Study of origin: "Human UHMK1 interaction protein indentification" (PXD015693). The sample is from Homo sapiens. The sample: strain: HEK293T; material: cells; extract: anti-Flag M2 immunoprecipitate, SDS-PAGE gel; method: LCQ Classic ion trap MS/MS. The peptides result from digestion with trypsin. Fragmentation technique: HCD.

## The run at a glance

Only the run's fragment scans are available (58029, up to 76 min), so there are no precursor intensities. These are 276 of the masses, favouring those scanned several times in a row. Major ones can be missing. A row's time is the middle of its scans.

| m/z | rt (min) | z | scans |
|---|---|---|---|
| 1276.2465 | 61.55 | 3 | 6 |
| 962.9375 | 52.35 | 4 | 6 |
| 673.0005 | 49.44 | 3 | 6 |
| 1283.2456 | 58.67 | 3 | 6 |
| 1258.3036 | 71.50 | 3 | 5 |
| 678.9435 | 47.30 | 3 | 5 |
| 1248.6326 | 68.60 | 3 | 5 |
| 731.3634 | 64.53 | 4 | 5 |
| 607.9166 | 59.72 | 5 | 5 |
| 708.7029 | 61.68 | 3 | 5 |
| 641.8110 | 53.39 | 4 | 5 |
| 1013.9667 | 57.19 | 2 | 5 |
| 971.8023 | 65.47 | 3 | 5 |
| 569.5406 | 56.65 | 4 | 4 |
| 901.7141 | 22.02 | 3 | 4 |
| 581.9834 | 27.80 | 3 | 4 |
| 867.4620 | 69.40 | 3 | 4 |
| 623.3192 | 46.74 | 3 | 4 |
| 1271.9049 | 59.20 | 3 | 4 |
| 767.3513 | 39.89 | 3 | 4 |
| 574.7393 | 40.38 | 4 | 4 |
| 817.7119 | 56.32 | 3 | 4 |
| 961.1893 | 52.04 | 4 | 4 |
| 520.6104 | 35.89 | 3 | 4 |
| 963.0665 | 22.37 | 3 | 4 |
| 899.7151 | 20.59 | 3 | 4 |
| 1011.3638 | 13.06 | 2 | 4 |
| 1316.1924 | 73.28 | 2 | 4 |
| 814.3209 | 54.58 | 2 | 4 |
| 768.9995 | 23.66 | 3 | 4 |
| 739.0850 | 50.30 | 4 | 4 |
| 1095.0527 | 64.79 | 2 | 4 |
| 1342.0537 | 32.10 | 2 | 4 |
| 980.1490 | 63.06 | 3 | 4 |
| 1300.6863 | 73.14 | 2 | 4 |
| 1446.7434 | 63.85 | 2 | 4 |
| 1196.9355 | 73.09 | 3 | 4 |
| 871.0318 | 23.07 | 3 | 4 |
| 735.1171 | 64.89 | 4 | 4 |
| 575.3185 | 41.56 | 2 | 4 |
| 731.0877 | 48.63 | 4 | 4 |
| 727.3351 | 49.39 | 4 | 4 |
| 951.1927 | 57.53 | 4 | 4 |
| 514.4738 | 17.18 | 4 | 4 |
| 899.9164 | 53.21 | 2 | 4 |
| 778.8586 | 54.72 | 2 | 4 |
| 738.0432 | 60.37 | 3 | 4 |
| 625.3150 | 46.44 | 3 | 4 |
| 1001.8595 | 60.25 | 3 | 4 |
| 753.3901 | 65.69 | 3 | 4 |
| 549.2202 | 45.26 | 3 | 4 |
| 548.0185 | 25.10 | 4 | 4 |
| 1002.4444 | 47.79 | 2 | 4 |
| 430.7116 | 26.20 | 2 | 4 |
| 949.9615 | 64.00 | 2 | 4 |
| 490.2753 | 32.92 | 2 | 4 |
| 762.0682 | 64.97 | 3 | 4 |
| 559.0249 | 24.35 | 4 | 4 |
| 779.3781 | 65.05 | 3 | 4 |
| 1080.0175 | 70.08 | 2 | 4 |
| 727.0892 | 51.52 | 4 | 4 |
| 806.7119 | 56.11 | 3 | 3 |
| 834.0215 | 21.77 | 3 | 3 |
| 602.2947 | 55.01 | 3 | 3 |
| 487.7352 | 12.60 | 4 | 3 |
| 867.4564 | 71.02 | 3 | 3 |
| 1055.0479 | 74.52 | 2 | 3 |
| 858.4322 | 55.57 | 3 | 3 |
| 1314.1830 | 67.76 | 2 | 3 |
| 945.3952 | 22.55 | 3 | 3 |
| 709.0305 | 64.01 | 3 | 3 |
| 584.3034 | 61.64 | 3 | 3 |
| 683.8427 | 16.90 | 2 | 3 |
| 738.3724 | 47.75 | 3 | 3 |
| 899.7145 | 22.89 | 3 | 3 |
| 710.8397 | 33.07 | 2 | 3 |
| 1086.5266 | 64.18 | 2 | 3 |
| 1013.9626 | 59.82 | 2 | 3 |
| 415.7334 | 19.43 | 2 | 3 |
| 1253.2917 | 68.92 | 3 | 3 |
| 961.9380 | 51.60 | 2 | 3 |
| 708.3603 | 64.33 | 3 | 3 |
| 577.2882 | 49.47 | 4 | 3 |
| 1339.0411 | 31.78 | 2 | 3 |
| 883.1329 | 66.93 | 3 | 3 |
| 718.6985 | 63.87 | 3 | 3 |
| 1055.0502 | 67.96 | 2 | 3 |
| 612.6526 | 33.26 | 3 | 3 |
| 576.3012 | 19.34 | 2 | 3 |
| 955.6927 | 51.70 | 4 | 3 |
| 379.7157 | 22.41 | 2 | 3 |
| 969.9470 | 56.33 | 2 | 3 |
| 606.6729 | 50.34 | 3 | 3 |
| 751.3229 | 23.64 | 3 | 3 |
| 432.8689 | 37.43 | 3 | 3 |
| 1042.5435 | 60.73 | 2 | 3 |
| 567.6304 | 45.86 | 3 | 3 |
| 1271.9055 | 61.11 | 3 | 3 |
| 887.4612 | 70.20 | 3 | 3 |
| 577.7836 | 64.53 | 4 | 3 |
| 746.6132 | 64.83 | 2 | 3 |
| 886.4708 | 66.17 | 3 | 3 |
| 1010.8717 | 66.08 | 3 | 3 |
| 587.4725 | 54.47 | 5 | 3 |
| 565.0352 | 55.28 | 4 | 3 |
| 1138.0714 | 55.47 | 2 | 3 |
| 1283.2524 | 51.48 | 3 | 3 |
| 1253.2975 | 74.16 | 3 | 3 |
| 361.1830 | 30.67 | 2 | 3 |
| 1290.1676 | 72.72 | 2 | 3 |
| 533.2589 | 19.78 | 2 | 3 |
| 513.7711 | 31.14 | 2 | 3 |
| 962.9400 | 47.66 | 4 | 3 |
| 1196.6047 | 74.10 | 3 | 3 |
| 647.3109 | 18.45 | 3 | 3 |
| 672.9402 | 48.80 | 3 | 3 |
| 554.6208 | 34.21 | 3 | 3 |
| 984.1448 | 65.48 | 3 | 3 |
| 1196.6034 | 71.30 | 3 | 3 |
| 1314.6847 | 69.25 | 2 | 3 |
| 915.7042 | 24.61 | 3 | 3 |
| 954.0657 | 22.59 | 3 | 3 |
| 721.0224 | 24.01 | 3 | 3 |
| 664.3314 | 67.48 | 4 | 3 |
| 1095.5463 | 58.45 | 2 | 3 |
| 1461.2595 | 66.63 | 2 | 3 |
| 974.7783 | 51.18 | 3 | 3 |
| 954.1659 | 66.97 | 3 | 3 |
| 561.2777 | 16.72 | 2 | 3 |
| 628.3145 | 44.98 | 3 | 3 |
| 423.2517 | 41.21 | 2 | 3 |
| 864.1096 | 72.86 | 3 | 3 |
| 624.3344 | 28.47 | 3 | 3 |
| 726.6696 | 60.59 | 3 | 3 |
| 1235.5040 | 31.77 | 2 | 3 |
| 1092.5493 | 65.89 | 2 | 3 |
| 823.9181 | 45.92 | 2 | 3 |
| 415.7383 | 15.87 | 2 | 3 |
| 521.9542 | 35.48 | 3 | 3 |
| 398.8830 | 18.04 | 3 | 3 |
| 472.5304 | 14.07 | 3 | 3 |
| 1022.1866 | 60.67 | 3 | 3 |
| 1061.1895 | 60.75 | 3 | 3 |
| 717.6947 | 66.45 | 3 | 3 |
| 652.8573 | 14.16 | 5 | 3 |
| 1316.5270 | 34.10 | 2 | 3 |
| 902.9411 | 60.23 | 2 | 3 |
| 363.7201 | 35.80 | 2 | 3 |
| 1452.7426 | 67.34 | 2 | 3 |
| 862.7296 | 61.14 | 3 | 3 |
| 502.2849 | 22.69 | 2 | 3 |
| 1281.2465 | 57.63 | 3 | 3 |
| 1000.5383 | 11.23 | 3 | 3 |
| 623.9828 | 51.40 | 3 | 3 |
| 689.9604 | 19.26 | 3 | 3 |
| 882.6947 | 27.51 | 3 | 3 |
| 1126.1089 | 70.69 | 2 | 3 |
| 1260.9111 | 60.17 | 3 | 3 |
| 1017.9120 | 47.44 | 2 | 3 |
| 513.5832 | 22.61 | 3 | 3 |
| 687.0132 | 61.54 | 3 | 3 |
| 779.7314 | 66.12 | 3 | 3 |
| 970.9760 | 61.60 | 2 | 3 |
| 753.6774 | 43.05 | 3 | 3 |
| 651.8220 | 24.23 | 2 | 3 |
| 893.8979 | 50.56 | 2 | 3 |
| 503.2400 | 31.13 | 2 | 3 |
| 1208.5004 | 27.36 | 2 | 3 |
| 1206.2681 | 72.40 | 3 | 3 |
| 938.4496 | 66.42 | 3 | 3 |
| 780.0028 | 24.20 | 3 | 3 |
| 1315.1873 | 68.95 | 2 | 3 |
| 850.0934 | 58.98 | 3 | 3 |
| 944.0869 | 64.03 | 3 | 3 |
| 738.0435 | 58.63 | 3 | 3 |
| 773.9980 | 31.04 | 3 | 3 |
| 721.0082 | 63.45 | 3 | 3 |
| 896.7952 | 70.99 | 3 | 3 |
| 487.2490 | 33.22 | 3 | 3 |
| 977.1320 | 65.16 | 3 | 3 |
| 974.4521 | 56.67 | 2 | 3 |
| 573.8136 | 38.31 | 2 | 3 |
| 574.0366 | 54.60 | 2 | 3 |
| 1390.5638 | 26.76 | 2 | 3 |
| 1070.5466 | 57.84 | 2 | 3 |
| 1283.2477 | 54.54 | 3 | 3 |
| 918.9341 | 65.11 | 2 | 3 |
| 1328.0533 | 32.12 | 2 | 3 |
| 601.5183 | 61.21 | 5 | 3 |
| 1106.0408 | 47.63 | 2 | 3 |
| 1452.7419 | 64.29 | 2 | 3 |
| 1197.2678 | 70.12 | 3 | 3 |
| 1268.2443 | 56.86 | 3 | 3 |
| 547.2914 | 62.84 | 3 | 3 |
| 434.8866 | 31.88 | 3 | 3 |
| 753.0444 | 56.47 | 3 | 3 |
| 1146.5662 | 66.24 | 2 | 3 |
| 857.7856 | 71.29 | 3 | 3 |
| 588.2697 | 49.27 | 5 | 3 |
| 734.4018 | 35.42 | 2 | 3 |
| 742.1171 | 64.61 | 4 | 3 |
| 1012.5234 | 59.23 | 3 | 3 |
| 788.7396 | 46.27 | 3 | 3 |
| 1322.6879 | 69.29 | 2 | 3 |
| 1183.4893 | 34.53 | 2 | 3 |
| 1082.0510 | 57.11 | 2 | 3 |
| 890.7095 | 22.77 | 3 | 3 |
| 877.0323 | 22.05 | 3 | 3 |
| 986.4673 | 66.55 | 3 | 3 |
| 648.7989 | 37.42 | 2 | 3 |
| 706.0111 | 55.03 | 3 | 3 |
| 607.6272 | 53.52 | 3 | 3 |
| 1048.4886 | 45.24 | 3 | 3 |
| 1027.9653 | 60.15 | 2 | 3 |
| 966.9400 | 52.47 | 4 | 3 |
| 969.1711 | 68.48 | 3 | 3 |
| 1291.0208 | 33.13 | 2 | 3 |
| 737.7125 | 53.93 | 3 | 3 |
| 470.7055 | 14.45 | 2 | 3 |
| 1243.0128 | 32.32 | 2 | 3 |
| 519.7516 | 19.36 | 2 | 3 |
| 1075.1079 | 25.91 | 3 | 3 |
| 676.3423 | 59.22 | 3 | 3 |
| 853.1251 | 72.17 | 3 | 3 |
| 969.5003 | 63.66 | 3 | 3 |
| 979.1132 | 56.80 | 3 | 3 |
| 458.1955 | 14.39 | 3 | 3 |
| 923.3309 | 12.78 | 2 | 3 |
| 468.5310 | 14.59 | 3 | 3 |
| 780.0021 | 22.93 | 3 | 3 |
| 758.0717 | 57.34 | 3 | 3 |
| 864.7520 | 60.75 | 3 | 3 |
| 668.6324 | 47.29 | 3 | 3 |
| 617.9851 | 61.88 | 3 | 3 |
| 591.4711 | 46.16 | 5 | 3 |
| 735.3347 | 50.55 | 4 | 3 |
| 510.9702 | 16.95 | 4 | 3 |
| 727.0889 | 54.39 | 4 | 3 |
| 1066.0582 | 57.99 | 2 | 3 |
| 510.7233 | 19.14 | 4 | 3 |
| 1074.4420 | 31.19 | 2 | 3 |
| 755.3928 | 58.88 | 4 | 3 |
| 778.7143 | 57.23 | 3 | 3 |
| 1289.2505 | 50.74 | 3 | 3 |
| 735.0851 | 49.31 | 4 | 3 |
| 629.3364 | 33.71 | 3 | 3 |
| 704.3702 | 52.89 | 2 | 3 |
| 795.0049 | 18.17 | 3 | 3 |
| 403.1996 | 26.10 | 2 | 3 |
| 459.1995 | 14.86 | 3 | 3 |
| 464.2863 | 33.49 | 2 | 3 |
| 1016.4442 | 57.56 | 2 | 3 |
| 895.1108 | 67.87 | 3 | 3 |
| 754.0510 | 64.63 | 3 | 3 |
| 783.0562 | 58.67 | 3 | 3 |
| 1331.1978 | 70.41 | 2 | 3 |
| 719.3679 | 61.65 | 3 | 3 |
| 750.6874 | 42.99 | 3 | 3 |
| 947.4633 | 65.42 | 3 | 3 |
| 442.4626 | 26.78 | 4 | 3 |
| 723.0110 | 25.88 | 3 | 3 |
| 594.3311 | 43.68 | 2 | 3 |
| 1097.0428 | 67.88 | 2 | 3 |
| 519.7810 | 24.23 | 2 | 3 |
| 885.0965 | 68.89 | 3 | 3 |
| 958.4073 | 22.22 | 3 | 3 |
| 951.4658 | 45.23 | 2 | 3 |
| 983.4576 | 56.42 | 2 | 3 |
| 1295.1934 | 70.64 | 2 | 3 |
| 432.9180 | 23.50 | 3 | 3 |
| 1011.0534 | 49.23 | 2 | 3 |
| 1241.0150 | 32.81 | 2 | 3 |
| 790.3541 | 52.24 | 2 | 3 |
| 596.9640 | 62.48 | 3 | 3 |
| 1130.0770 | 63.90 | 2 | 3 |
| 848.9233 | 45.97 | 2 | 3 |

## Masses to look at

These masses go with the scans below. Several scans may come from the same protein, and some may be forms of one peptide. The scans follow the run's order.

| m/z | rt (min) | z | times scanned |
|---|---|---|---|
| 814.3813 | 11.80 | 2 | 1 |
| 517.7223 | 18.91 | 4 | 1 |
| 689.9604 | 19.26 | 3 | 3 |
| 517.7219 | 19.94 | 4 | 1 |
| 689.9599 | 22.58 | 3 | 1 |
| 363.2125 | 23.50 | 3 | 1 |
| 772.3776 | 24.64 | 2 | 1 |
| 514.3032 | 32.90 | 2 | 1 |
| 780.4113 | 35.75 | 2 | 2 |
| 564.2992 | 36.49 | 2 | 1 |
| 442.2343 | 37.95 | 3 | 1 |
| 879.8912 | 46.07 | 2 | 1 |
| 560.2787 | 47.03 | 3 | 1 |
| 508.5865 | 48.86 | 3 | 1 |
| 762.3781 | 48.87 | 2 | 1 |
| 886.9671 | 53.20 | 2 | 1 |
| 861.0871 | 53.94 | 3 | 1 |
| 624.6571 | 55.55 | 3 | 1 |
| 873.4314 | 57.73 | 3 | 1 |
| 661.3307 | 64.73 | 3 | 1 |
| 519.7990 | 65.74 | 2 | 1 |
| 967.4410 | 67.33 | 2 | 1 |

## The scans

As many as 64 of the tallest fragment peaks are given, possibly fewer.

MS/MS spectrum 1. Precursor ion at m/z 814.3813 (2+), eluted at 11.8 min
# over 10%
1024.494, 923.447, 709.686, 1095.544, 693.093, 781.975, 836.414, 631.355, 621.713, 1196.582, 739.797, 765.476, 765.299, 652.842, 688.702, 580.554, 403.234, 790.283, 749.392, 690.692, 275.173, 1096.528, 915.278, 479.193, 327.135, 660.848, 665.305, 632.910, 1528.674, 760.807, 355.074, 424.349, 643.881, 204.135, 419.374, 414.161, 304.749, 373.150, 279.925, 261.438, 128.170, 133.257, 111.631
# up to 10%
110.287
First choice: EGTGSTATSSSSTAGAAGK, confident
Protein: Eukaryotic translation initiation factor 3 subunit H (EIF3H, O15372)
Ion assignments: [(204.135, "y2+"), (275.173, "y3+"), (403.234, "y5+"), (836.414, "y10+"), (923.447, "y11+"), (1024.494, "y12+"), (1196.582, "y14+"), (327.135, "b4-H2O+"), (414.161, "b5-H2O+")]

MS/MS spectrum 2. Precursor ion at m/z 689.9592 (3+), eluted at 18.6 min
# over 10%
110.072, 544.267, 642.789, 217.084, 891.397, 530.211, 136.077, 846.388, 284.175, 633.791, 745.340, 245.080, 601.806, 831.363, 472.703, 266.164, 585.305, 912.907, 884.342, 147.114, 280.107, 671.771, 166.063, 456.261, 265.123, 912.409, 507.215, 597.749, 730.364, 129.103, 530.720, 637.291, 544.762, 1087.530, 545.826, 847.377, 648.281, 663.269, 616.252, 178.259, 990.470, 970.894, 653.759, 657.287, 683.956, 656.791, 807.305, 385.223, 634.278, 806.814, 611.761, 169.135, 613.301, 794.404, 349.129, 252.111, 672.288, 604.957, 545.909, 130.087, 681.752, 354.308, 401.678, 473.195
First choice: DEYERHNS(+27.99)YTC(+57.02)EATHK, probable
Ion assignments: [(147.114, "y1+"), (284.175, "y2+"), (385.223, "y3+"), (456.261, "y4+"), (585.305, "y5+"), (745.340, "y6+"), (846.388, "y7+"), (912.409, "y14++"), (245.080, "b2+"), (472.703, "b7++"), (530.211, "b8++"), (806.814, "b12++"), (129.103, "y1-H2O+"), (130.087, "y1-NH3+"), (266.164, "y2-H2O+"), (653.759, "b10-NH3++"), (884.342, "b14-NH3++"), (217.084, "a2+"), (683.956, "p-H2O+++"), (110.072, "imm. H"), (136.077, "imm. Y"), (912.907, "y14++ 13C")]

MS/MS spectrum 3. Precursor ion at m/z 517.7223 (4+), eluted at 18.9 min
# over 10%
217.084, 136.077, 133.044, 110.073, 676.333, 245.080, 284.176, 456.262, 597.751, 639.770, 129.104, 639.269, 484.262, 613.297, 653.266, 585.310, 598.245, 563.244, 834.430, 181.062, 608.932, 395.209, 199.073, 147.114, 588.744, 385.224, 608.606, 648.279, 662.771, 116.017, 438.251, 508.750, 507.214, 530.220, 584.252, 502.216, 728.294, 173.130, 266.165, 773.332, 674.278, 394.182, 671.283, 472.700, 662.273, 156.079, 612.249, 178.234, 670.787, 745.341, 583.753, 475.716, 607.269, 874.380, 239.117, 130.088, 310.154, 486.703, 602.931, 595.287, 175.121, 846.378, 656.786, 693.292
First choice: no reliable match

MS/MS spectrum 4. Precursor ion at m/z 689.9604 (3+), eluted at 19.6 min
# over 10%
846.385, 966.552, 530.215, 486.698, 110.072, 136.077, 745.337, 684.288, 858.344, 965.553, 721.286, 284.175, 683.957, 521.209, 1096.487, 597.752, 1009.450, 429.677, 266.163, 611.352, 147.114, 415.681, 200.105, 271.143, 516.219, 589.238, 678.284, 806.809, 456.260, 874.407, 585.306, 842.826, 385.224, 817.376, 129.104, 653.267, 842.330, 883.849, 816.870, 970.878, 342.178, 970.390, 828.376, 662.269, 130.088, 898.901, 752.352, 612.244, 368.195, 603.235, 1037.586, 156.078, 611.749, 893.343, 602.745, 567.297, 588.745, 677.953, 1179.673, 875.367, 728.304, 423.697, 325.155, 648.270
Same precursor as scan 2. A modification may sit on another residue here, which would move the fragments between the two sites. Recurring here: scan 2's b12++, y1+, y2+, y3+, y4+, y5+, y6+ and y7+.
First choice: (+27.99)-DEYERHNSYTC(+57.02)EATHK, probable
Ion assignments: [(147.114, "y1+"), (284.175, "y2+"), (385.224, "y3+"), (456.260, "y4+"), (585.306, "y5+"), (745.337, "y6+"), (846.385, "y7+"), (423.697, "y7++"), (1009.450, "y8+"), (1096.487, "y9+"), (752.352, "y12++"), (816.870, "y13++"), (721.286, "b5+"), (858.344, "b6+"), (429.677, "b6++"), (486.698, "b7++"), (530.215, "b8++"), (611.749, "b9++"), (662.269, "b10++"), (806.809, "b12++"), (842.330, "b13++"), (129.104, "y1-H2O+"), (130.088, "y1-NH3+"), (266.163, "y2-H2O+"), (368.195, "y3-NH3+"), (567.297, "y5-H2O+"), (728.304, "y6-NH3+"), (828.376, "y7-H2O+"), (521.209, "b8-H2O++"), (602.745, "b9-H2O++"), (603.235, "b9-NH3++"), (653.267, "b10-H2O++"), (883.849, "b14-H2O++"), (683.957, "p-H2O+++"), (684.288, "p-NH3+++"), (110.072, "imm. H"), (136.077, "imm. Y"), (817.376, "y13++ 13C"), (842.826, "b13++ 13C")]

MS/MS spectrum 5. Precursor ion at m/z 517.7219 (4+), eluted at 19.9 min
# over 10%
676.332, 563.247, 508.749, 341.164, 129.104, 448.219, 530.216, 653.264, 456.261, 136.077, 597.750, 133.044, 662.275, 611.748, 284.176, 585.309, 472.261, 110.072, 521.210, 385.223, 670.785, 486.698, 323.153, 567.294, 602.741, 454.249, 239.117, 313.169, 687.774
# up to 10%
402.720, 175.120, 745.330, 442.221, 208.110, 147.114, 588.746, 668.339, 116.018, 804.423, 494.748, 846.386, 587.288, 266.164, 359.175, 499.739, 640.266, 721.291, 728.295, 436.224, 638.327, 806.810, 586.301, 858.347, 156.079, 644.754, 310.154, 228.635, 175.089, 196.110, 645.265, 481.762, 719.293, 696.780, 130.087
The same neutral mass as scan 4, at another charge and at about the same time. Shared peaks include scan 4's b12++, y1+, y2+, y3+, y4+, y5+, y6+ and y7+.
First choice: (+27.99)-DEYERHNSYTC(+57.02)EATHK, probable
Ion assignments: [(147.114, "y1+"), (284.176, "y2+"), (385.223, "y3+"), (456.261, "y4+"), (228.635, "y4++"), (585.309, "y5+"), (745.330, "y6+"), (846.386, "y7+"), (721.291, "b5+"), (858.347, "b6+"), (486.698, "b7++"), (530.216, "b8++"), (611.748, "b9++"), (662.275, "b10++"), (806.810, "b12++"), (129.104, "y1-H2O+"), (130.087, "y1-NH3+"), (266.164, "y2-H2O+"), (567.294, "y5-H2O+"), (521.210, "b8-H2O++"), (602.741, "b9-H2O++"), (653.264, "b10-H2O++"), (310.154, "int ATH"), (110.072, "imm. H"), (133.044, "imm. C(cam)"), (136.077, "imm. Y")]

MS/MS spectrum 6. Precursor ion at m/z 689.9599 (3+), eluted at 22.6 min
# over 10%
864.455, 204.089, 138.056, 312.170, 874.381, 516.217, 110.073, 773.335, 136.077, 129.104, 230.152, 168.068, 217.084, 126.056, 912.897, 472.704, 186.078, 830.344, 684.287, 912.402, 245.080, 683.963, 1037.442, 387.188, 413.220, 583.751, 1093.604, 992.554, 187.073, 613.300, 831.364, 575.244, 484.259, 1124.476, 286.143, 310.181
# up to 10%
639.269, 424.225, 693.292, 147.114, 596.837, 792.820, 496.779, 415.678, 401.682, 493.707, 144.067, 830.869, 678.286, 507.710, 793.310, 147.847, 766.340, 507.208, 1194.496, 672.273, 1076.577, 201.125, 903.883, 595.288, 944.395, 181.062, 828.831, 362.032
First choice: DEYERHNSYTC(+57.02)EAT(+27.99)HK, possible; or DEYERHNSYTC(+57.02)EATHK(+27.99), unlikely
The fragments leave the site open.
Ion assignments, assuming the first: [(147.114, "y1+"), (413.220, "y3+"), (484.259, "y4+"), (613.300, "y5+"), (773.335, "y6+"), (874.381, "y7+"), (1037.442, "y8+"), (1124.476, "y9+"), (766.340, "y12++"), (830.869, "y13++"), (912.402, "y14++"), (245.080, "b2+"), (693.292, "b5+"), (830.344, "b6+"), (415.678, "b6++"), (944.395, "b7+"), (472.704, "b7++"), (516.217, "b8++"), (1194.496, "b9+"), (792.820, "b12++"), (129.104, "y1-H2O+"), (595.288, "y5-H2O+"), (903.883, "y14-NH3++"), (507.208, "b8-H2O++"), (507.710, "b8-NH3++"), (639.269, "b10-H2O++"), (217.084, "a2+"), (683.963, "p-H2O+++"), (684.287, "p-NH3+++"), (110.073, "imm. H"), (136.077, "imm. Y"), (831.364, "y13++ 13C"), (912.897, "y14++ 13C")]

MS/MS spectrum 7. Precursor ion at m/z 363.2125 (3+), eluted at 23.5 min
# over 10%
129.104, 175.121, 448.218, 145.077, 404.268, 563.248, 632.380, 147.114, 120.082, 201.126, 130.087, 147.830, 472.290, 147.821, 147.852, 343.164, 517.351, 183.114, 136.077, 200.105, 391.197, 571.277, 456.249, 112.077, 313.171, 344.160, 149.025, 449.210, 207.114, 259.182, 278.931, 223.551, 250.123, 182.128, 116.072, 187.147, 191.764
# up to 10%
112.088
First choice: not identified

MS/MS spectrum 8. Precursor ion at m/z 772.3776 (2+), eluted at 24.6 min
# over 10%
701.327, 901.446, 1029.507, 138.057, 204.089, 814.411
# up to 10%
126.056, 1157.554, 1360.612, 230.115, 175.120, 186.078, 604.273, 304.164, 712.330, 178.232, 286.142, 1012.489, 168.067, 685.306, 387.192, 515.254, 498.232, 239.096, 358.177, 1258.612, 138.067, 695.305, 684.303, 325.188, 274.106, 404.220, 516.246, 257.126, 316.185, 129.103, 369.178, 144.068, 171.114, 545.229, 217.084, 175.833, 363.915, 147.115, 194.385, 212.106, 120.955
First choice: LGDTQQSIPGNEER, confident
Protein: E3 ubiquitin-protein ligase TRIM21 (TRIM21, P19474)
Ion assignments: [(175.120, "y1+"), (304.164, "y2+"), (604.273, "y5+"), (701.327, "y6+"), (814.411, "y7+"), (901.446, "y8+"), (1029.507, "y9+"), (1157.554, "y10+"), (1258.612, "y11+"), (171.114, "b2+"), (286.142, "b3+"), (387.192, "b4+"), (515.254, "b5+"), (684.303, "y6-NH3+"), (369.178, "b4-H2O+"), (712.330, "b7-H2O+"), (212.106, "int TQ-H2O"), (217.084, "int DT"), (230.115, "int TQ"), (257.126, "int QQ"), (274.106, "int GDT"), (358.177, "int TQQ")]

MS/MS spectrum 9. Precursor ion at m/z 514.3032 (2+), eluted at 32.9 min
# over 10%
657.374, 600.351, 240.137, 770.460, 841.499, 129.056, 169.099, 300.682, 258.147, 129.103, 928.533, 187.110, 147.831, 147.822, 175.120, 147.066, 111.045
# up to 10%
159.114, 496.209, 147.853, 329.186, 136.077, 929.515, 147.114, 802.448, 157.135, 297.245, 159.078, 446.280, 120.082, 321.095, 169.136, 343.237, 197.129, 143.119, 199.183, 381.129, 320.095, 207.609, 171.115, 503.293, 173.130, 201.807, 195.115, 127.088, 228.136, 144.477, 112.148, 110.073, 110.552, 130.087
First choice: SVALASGLPGR, probable; or VSALASGLPGR, unlikely
Two adjacent residues could be the other way round.
Protein: GRIP and coiled-coil domain-containing protein 1 (GCC1, Q96CN9)
Ion assignments, assuming the first: [(175.120, "y1+"), (657.374, "y7+"), (770.460, "y8+"), (841.499, "y9+"), (187.110, "b2+"), (258.147, "b3+"), (169.099, "b2-H2O+"), (240.137, "b3-H2O+"), (159.114, "a2+"), (143.119, "int VA-CO"), (159.078, "int AS"), (171.115, "int VA"), (329.186, "int LASG")]

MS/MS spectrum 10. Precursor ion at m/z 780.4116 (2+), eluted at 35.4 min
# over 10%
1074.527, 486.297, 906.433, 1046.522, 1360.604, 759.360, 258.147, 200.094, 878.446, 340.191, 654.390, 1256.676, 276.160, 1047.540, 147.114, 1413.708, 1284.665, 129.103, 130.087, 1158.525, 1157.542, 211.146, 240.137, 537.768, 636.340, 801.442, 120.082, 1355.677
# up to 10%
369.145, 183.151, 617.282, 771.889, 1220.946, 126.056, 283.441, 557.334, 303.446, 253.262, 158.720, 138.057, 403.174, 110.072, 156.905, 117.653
First choice: C(+57.02)RVNSAAFPAPIEK, confident
Ion assignments: [(147.114, "y1+"), (276.160, "y2+"), (486.297, "y4+"), (557.334, "y5+"), (654.390, "y6+"), (617.282, "b5+"), (759.360, "b7+"), (906.433, "b8+"), (1074.527, "b10+"), (537.768, "b10++"), (1284.665, "b12+"), (1413.708, "b13+"), (129.103, "y1-H2O+"), (130.087, "y1-NH3+"), (258.147, "y2-H2O+"), (1256.676, "a12+"), (771.889, "p-NH3++"), (183.151, "int PI-CO"), (211.146, "int PI"), (340.191, "int PIE"), (120.082, "imm. F")]

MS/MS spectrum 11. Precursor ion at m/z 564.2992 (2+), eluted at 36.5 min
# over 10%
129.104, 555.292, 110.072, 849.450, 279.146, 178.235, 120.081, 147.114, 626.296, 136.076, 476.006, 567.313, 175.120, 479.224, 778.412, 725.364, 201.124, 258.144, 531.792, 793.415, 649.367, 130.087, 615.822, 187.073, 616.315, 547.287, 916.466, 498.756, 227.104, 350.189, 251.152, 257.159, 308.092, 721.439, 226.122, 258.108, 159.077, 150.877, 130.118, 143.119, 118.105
First choice: (+27.99)-IHAEFVQQK, probable
Protein: E3 ubiquitin-protein ligase TRIM21 (TRIM21, P19474)
Ion assignments: [(147.114, "y1+"), (649.367, "y5+"), (778.412, "y6+"), (849.450, "y7+"), (279.146, "b2+"), (479.224, "b4+"), (626.296, "b5+"), (725.364, "b6+"), (129.104, "y1-H2O+"), (130.087, "y1-NH3+"), (257.159, "y2-H2O+"), (258.144, "y2-NH3+"), (251.152, "a2+"), (555.292, "p-H2O++"), (110.072, "imm. H"), (120.081, "imm. F")]

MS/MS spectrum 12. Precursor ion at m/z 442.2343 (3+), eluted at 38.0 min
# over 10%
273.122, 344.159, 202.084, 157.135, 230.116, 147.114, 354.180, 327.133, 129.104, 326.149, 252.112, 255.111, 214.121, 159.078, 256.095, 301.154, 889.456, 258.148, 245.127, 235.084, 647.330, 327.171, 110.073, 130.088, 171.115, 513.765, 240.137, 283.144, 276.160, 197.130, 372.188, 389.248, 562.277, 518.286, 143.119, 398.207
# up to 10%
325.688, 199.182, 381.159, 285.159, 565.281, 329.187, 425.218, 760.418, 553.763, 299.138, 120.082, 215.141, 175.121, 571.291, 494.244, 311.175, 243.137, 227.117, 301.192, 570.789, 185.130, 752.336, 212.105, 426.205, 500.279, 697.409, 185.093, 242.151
First choice: ALNHEIEELEK, confident
Protein: Structural maintenance of chromosomes protein 2 (SMC2, O95347)
Ion assignments: [(147.114, "y1+"), (276.160, "y2+"), (389.248, "y3+"), (518.286, "y4+"), (647.330, "y5+"), (760.418, "y6+"), (889.456, "y7+"), (513.765, "y8++"), (570.789, "y9++"), (185.130, "b2+"), (565.281, "b5+"), (283.144, "b5++"), (129.104, "y1-H2O+"), (130.088, "y1-NH3+"), (258.148, "y2-H2O+"), (500.279, "y4-H2O+"), (562.277, "y9-NH3++"), (157.135, "a2+"), (381.159, "int NHE"), (494.244, "int LNHE"), (110.073, "imm. H"), (571.291, "y9++ 13C")]

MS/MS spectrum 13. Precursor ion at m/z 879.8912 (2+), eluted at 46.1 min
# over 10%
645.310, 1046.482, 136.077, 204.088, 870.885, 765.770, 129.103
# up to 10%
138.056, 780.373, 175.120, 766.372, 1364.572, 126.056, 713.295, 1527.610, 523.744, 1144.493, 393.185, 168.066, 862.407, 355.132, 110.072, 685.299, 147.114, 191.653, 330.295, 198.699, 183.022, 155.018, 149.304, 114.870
First choice: (+27.99)-YYDSRPGGYGYGYGR, unlikely
Protein: RNA-binding protein 3 (RBM3, P98179), if the peptide is right
Ion assignments: [(175.120, "y1+"), (1046.482, "y10+"), (523.744, "y10++"), (645.310, "y12++"), (355.132, "b2+"), (713.295, "b5+"), (1144.493, "b10+"), (1364.572, "b12+"), (1527.610, "b13+"), (685.299, "a5+"), (870.885, "p-H2O++"), (136.077, "imm. Y")]

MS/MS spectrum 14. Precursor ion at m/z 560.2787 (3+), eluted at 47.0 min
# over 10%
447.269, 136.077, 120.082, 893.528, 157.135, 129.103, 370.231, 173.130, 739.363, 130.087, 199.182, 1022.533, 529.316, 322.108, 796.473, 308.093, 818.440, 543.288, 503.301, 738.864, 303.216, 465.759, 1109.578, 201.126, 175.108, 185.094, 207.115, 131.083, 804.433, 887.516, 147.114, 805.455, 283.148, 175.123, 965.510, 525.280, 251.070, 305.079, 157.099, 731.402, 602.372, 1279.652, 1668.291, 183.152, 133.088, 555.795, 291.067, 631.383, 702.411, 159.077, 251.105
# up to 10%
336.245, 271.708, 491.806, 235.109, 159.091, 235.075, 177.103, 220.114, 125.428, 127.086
First choice: TTGFYSGFSEVAEKR, confident
Protein: AT-rich interactive domain-containing protein 4B (ARID4B, Q4LE39)
Ion assignments: [(175.123, "y1+"), (303.216, "y2+"), (503.301, "y4+"), (602.372, "y5+"), (731.402, "y6+"), (818.440, "y7+"), (965.510, "y8+"), (1022.533, "y9+"), (1109.578, "y10+"), (738.864, "y13++"), (185.094, "b2-H2O+"), (175.108, "a2+"), (120.082, "imm. F"), (136.077, "imm. Y"), (739.363, "y13++ 13C")]

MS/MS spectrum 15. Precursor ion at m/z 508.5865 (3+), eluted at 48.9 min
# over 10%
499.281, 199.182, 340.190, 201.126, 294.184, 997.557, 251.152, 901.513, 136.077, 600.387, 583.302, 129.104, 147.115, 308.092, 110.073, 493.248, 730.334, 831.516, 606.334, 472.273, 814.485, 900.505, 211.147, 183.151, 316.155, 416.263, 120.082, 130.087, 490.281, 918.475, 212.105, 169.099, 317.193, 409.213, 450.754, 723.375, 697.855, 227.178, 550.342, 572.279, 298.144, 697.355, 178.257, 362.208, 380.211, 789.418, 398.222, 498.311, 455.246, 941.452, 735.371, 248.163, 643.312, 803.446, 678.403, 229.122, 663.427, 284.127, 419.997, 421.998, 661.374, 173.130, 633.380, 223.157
First choice: HLFGQPNSAYDFK, confident
Protein: Structural maintenance of chromosomes protein 2 (SMC2, O95347)
Ion assignments: [(147.115, "y1+"), (294.184, "y2+"), (409.213, "y3+"), (572.279, "y4+"), (643.312, "y5+"), (941.452, "y8+"), (251.152, "b2+"), (398.222, "b3+"), (455.246, "b4+"), (583.302, "b5+"), (129.104, "y1-H2O+"), (130.087, "y1-NH3+"), (380.211, "b3-H2O+"), (223.157, "a2+"), (110.073, "imm. H"), (120.082, "imm. F"), (136.077, "imm. Y")]

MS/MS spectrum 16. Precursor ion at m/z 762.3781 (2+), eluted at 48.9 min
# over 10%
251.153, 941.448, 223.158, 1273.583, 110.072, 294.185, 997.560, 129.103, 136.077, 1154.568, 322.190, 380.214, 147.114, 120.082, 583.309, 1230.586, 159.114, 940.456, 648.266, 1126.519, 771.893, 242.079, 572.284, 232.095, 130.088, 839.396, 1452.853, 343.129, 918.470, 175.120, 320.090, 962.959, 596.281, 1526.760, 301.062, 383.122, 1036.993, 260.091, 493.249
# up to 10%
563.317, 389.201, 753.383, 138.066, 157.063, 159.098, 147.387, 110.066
Same neutral mass as scan 15, in a different charge state and at about the same time. Recurring here: scan 15's b2+, b5+, y1+, y2+, y4+ and y8+.
First choice: HLFGQPNSAYDFK, probable
Protein: Structural maintenance of chromosomes protein 2 (SMC2, O95347)
Ion assignments: [(147.114, "y1+"), (294.185, "y2+"), (572.284, "y4+"), (941.448, "y8+"), (1126.519, "y10+"), (1273.583, "y11+"), (251.153, "b2+"), (583.309, "b5+"), (1230.586, "b11+"), (129.103, "y1-H2O+"), (130.088, "y1-NH3+"), (380.214, "b3-H2O+"), (223.158, "a2+"), (753.383, "p-H2O++"), (648.266, "int PNSAYD"), (110.072, "imm. H"), (120.082, "imm. F"), (136.077, "imm. Y")]

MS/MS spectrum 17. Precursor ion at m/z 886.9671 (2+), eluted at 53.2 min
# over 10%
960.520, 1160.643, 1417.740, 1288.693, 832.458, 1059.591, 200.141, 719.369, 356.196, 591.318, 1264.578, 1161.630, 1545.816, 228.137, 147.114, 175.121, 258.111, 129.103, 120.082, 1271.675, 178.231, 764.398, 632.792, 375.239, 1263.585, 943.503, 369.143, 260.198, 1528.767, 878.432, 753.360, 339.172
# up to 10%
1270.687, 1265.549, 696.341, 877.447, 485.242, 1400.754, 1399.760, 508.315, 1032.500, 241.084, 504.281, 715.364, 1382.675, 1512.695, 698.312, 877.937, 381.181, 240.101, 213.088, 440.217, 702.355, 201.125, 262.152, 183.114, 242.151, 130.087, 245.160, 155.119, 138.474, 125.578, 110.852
First choice: NLQEQTVQLQSELSR, confident
Protein: Nucleoprotein TPR (TPR, P12270)
Ion assignments: [(175.121, "y1+"), (262.152, "y2+"), (375.239, "y3+"), (504.281, "y4+"), (591.318, "y5+"), (719.369, "y6+"), (832.458, "y7+"), (960.520, "y8+"), (1059.591, "y9+"), (1160.643, "y10+"), (1288.693, "y11+"), (1417.740, "y12+"), (1545.816, "y13+"), (228.137, "b2+"), (356.196, "b3+"), (485.242, "b4+"), (702.355, "y6-NH3+"), (943.503, "y8-NH3+"), (1270.687, "y11-H2O+"), (1271.675, "y11-NH3+"), (1528.767, "y13-NH3+"), (764.398, "y13-H2O++"), (339.172, "b3-NH3+"), (696.341, "b6-H2O+"), (200.141, "a2+"), (183.114, "int TV-H2O"), (201.125, "int TV"), (240.101, "int QE-H2O"), (242.151, "int LQ"), (258.111, "int QE")]

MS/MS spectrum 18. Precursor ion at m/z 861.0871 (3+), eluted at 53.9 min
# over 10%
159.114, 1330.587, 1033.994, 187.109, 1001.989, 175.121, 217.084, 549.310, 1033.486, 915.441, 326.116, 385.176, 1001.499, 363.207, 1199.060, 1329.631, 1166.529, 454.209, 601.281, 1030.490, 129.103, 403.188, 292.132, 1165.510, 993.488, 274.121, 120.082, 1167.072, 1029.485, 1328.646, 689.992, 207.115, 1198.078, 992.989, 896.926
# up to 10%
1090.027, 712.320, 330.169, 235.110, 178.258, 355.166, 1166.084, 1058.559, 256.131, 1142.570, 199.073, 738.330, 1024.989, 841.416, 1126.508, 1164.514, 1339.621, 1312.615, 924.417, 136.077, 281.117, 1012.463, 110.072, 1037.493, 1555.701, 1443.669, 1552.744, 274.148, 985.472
First choice: SVSELPIM(+15.99)HQDWLNGKEFKC(+47.98)R, probable
Ion assignments: [(175.121, "y1+"), (326.116, "y2+"), (454.209, "y3+"), (601.281, "y4+"), (915.441, "y7+"), (1029.485, "y8+"), (1142.570, "y9+"), (1328.646, "y10+"), (1443.669, "y11+"), (1033.486, "y16++"), (1090.027, "y17++"), (1198.078, "y19++"), (187.109, "b2+"), (403.188, "b4+"), (1552.744, "b13+"), (712.320, "y5-H2O+"), (1012.463, "y8-NH3+"), (1024.989, "y16-NH3++"), (256.131, "b3-H2O+"), (385.176, "b4-H2O+"), (159.114, "a2+"), (199.073, "int SE-H2O"), (217.084, "int SE"), (330.169, "int SEL"), (738.330, "int PIM(+15.99)HQD"), (110.072, "imm. H"), (120.082, "imm. F"), (1033.994, "y16++ 13C")]

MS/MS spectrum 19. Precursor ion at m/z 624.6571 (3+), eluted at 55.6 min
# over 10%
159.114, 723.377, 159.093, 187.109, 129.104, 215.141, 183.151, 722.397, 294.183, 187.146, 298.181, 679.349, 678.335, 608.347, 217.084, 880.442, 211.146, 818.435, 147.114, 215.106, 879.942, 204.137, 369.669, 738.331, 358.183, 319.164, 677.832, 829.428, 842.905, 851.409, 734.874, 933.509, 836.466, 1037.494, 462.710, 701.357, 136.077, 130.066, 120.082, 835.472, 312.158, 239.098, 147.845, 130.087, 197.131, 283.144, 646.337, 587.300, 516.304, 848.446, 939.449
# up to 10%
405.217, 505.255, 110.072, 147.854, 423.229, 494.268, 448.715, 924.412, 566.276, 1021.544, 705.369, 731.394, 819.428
First choice: LPIM(+15.99)HQDWLNGKEFK, confident
Ion assignments: [(147.114, "y1+"), (294.183, "y2+"), (423.229, "y3+"), (608.347, "y5+"), (722.397, "y6+"), (835.472, "y7+"), (1021.544, "y8+"), (701.357, "y11++"), (879.942, "y14++"), (211.146, "b2+"), (851.409, "b7+"), (1037.494, "b8+"), (129.104, "y1-H2O+"), (130.087, "y1-NH3+"), (405.217, "y3-H2O+"), (705.369, "y6-NH3+"), (818.435, "y7-NH3+"), (183.151, "a2+"), (358.183, "int PIM(+15.99)"), (738.331, "int PIM(+15.99)HQD"), (110.072, "imm. H"), (120.082, "imm. F"), (159.093, "imm. W"), (880.442, "y14++ 13C")]

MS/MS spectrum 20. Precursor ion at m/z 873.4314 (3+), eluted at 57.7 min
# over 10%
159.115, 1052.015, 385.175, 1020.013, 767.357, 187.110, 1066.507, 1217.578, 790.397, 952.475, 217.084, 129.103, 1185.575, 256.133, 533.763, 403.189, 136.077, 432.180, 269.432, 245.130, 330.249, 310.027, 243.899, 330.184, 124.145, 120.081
First choice: SVSELPIM(+15.99)HQDWLNGKEFK(+27.99)C(+57.02)R, unlikely
Ion assignments: [(767.357, "y5+"), (952.475, "y7+"), (1066.507, "y8+"), (533.763, "y8++"), (1052.015, "y16++"), (187.110, "b2+"), (403.189, "b4+"), (1020.013, "y16-CH4SO++"), (256.133, "b3-H2O+"), (385.175, "b4-H2O+"), (159.115, "a2+"), (217.084, "int SE"), (120.081, "imm. F")]

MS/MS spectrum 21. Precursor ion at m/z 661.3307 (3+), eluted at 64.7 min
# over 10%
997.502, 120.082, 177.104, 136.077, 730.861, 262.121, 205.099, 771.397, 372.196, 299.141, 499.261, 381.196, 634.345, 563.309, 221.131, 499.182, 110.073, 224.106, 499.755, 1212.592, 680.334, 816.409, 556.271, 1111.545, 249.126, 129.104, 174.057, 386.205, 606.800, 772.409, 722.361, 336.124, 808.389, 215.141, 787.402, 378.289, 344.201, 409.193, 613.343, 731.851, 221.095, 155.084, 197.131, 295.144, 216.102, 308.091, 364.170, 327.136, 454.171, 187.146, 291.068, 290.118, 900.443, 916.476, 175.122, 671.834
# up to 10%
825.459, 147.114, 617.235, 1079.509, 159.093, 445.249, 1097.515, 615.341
First choice: GFGFITFTNPEHASVAMR, confident
Protein: RNA-binding protein 3 (RBM3, P98179)
Ion assignments: [(175.122, "y1+"), (563.309, "y5+"), (634.345, "y6+"), (771.397, "y7+"), (386.205, "y7++"), (900.443, "y8+"), (997.502, "y9+"), (499.261, "y9++"), (1111.545, "y10+"), (556.271, "y10++"), (1212.592, "y11+"), (606.800, "y11++"), (680.334, "y12++"), (730.861, "y13++"), (787.402, "y14++"), (205.099, "b2+"), (262.121, "b3+"), (409.193, "b4+"), (177.104, "a2+"), (381.196, "a4+"), (187.146, "int IT-CO"), (197.131, "int IT-H2O"), (215.141, "int IT"), (216.102, "int TN"), (221.131, "int TF-CO"), (249.126, "int TF"), (110.073, "imm. H"), (120.082, "imm. F")]

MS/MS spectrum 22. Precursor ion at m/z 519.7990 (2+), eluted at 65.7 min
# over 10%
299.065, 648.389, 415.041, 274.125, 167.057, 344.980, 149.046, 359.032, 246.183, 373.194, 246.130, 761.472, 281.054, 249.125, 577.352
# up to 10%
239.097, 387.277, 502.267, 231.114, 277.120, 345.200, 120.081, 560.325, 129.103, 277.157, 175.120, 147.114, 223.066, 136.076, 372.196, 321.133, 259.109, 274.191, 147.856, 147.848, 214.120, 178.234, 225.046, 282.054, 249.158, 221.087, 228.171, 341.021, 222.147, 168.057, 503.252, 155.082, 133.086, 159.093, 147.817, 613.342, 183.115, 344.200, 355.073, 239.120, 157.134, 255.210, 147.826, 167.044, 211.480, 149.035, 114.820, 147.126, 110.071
First choice: EFKPYVVR as its M+1 isotope, unlikely
Protein: Protein DOP1A (DOP1A, Q5JWR5), if the peptide is right
Ion assignments: [(175.120, "y1+"), (274.191, "y2+"), (761.472, "y6+"), (277.120, "b2+"), (502.267, "b4+"), (259.109, "b2-H2O+"), (249.125, "a2+"), (120.081, "imm. F"), (136.076, "imm. Y")]

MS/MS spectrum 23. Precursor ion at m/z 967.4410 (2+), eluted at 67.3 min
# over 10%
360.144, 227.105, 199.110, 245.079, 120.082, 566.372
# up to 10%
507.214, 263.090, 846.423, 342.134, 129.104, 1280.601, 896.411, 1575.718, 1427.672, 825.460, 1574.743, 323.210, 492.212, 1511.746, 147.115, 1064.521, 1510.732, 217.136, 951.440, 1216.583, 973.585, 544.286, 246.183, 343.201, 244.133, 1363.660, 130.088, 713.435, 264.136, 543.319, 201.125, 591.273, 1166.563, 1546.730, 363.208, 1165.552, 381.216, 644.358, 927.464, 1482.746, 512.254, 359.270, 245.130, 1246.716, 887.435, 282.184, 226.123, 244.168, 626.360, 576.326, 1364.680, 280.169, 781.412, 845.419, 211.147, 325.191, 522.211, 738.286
First choice: DKVSLTC(+57.02)M(+15.99)ITDFFPED, confident
Ion assignments: [(263.090, "y2+"), (360.144, "y3+"), (507.214, "y4+"), (244.133, "b2+"), (343.201, "b3+"), (543.319, "b5+"), (951.440, "b8+"), (1064.521, "b9+"), (1280.601, "b11+"), (1427.672, "b12+"), (1574.743, "b13+"), (245.079, "y2-H2O+"), (342.134, "y3-H2O+"), (226.123, "b2-H2O+"), (227.105, "b2-NH3+"), (325.191, "b3-H2O+"), (626.360, "b6-H2O+"), (887.435, "b8-CH4SO+"), (1510.732, "b13-CH4SO+"), (201.125, "int SL"), (217.136, "int FP-CO"), (245.130, "int FP"), (522.211, "int LTC(+57.02)M(+15.99)"), (120.082, "imm. F"), (1511.746, "b13-CH4SO+ 13C")]

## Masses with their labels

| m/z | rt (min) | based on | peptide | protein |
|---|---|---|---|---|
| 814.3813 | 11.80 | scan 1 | EGTGSTATSSSSTAGAAGK | EIF3H |
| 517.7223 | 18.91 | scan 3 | no label | - |
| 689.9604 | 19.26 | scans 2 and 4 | (+27.99)-DEYERHNSYTC(+57.02)EATHK | - |
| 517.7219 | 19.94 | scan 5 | (+27.99)-DEYERHNSYTC(+57.02)EATHK | - |
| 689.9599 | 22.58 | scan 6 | DEYERHNSYTC(+57.02)EAT(+27.99)HK (only a guess) | - |
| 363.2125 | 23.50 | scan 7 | no label | - |
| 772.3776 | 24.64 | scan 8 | LGDTQQSIPGNEER | TRIM21 |
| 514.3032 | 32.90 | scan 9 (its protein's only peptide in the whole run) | SVALASGLPGR | GCC1 (rests on one peptide) |
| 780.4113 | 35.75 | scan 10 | C(+57.02)RVNSAAFPAPIEK | - |
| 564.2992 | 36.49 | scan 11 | (+27.99)-IHAEFVQQK | TRIM21 |
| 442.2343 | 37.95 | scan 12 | ALNHEIEELEK | SMC2 |
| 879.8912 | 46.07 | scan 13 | (+27.99)-YYDSRPGGYGYGYGR (only a guess) | RBM3, if the peptide is right |
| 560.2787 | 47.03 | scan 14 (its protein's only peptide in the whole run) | TTGFYSGFSEVAEKR | ARID4B (rests on one peptide) |
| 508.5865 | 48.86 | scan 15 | HLFGQPNSAYDFK | SMC2 |
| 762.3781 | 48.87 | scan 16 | HLFGQPNSAYDFK | SMC2 |
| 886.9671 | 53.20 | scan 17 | NLQEQTVQLQSELSR | TPR |
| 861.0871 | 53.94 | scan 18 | SVSELPIM(+15.99)HQDWLNGKEFKC(+47.98)R | - |
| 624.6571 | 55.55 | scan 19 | LPIM(+15.99)HQDWLNGKEFK | - |
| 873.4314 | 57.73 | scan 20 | SVSELPIM(+15.99)HQDWLNGKEFK(+27.99)C(+57.02)R (only a guess) | - |
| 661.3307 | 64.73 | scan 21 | GFGFITFTNPEHASVAMR | RBM3 |
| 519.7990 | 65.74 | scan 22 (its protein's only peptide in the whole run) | EFKPYVVR as its M+1 isotope (only a guess) | DOP1A, if the peptide is right (rests on one peptide) |
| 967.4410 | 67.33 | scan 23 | DKVSLTC(+57.02)M(+15.99)ITDFFPED | - |

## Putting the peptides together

- Scans 8 and 11: 2 peptides of E3 ubiquitin-protein ligase TRIM21 (TRIM21, P19474). These scans cover residues 178-186 and 311-324 of its 475 residues.
- Scans 12, 15 and 16: 2 peptides of Structural maintenance of chromosomes protein 2 (SMC2, O95347). These scans cover residues 276-286 and 946-958 of its 1197 residues.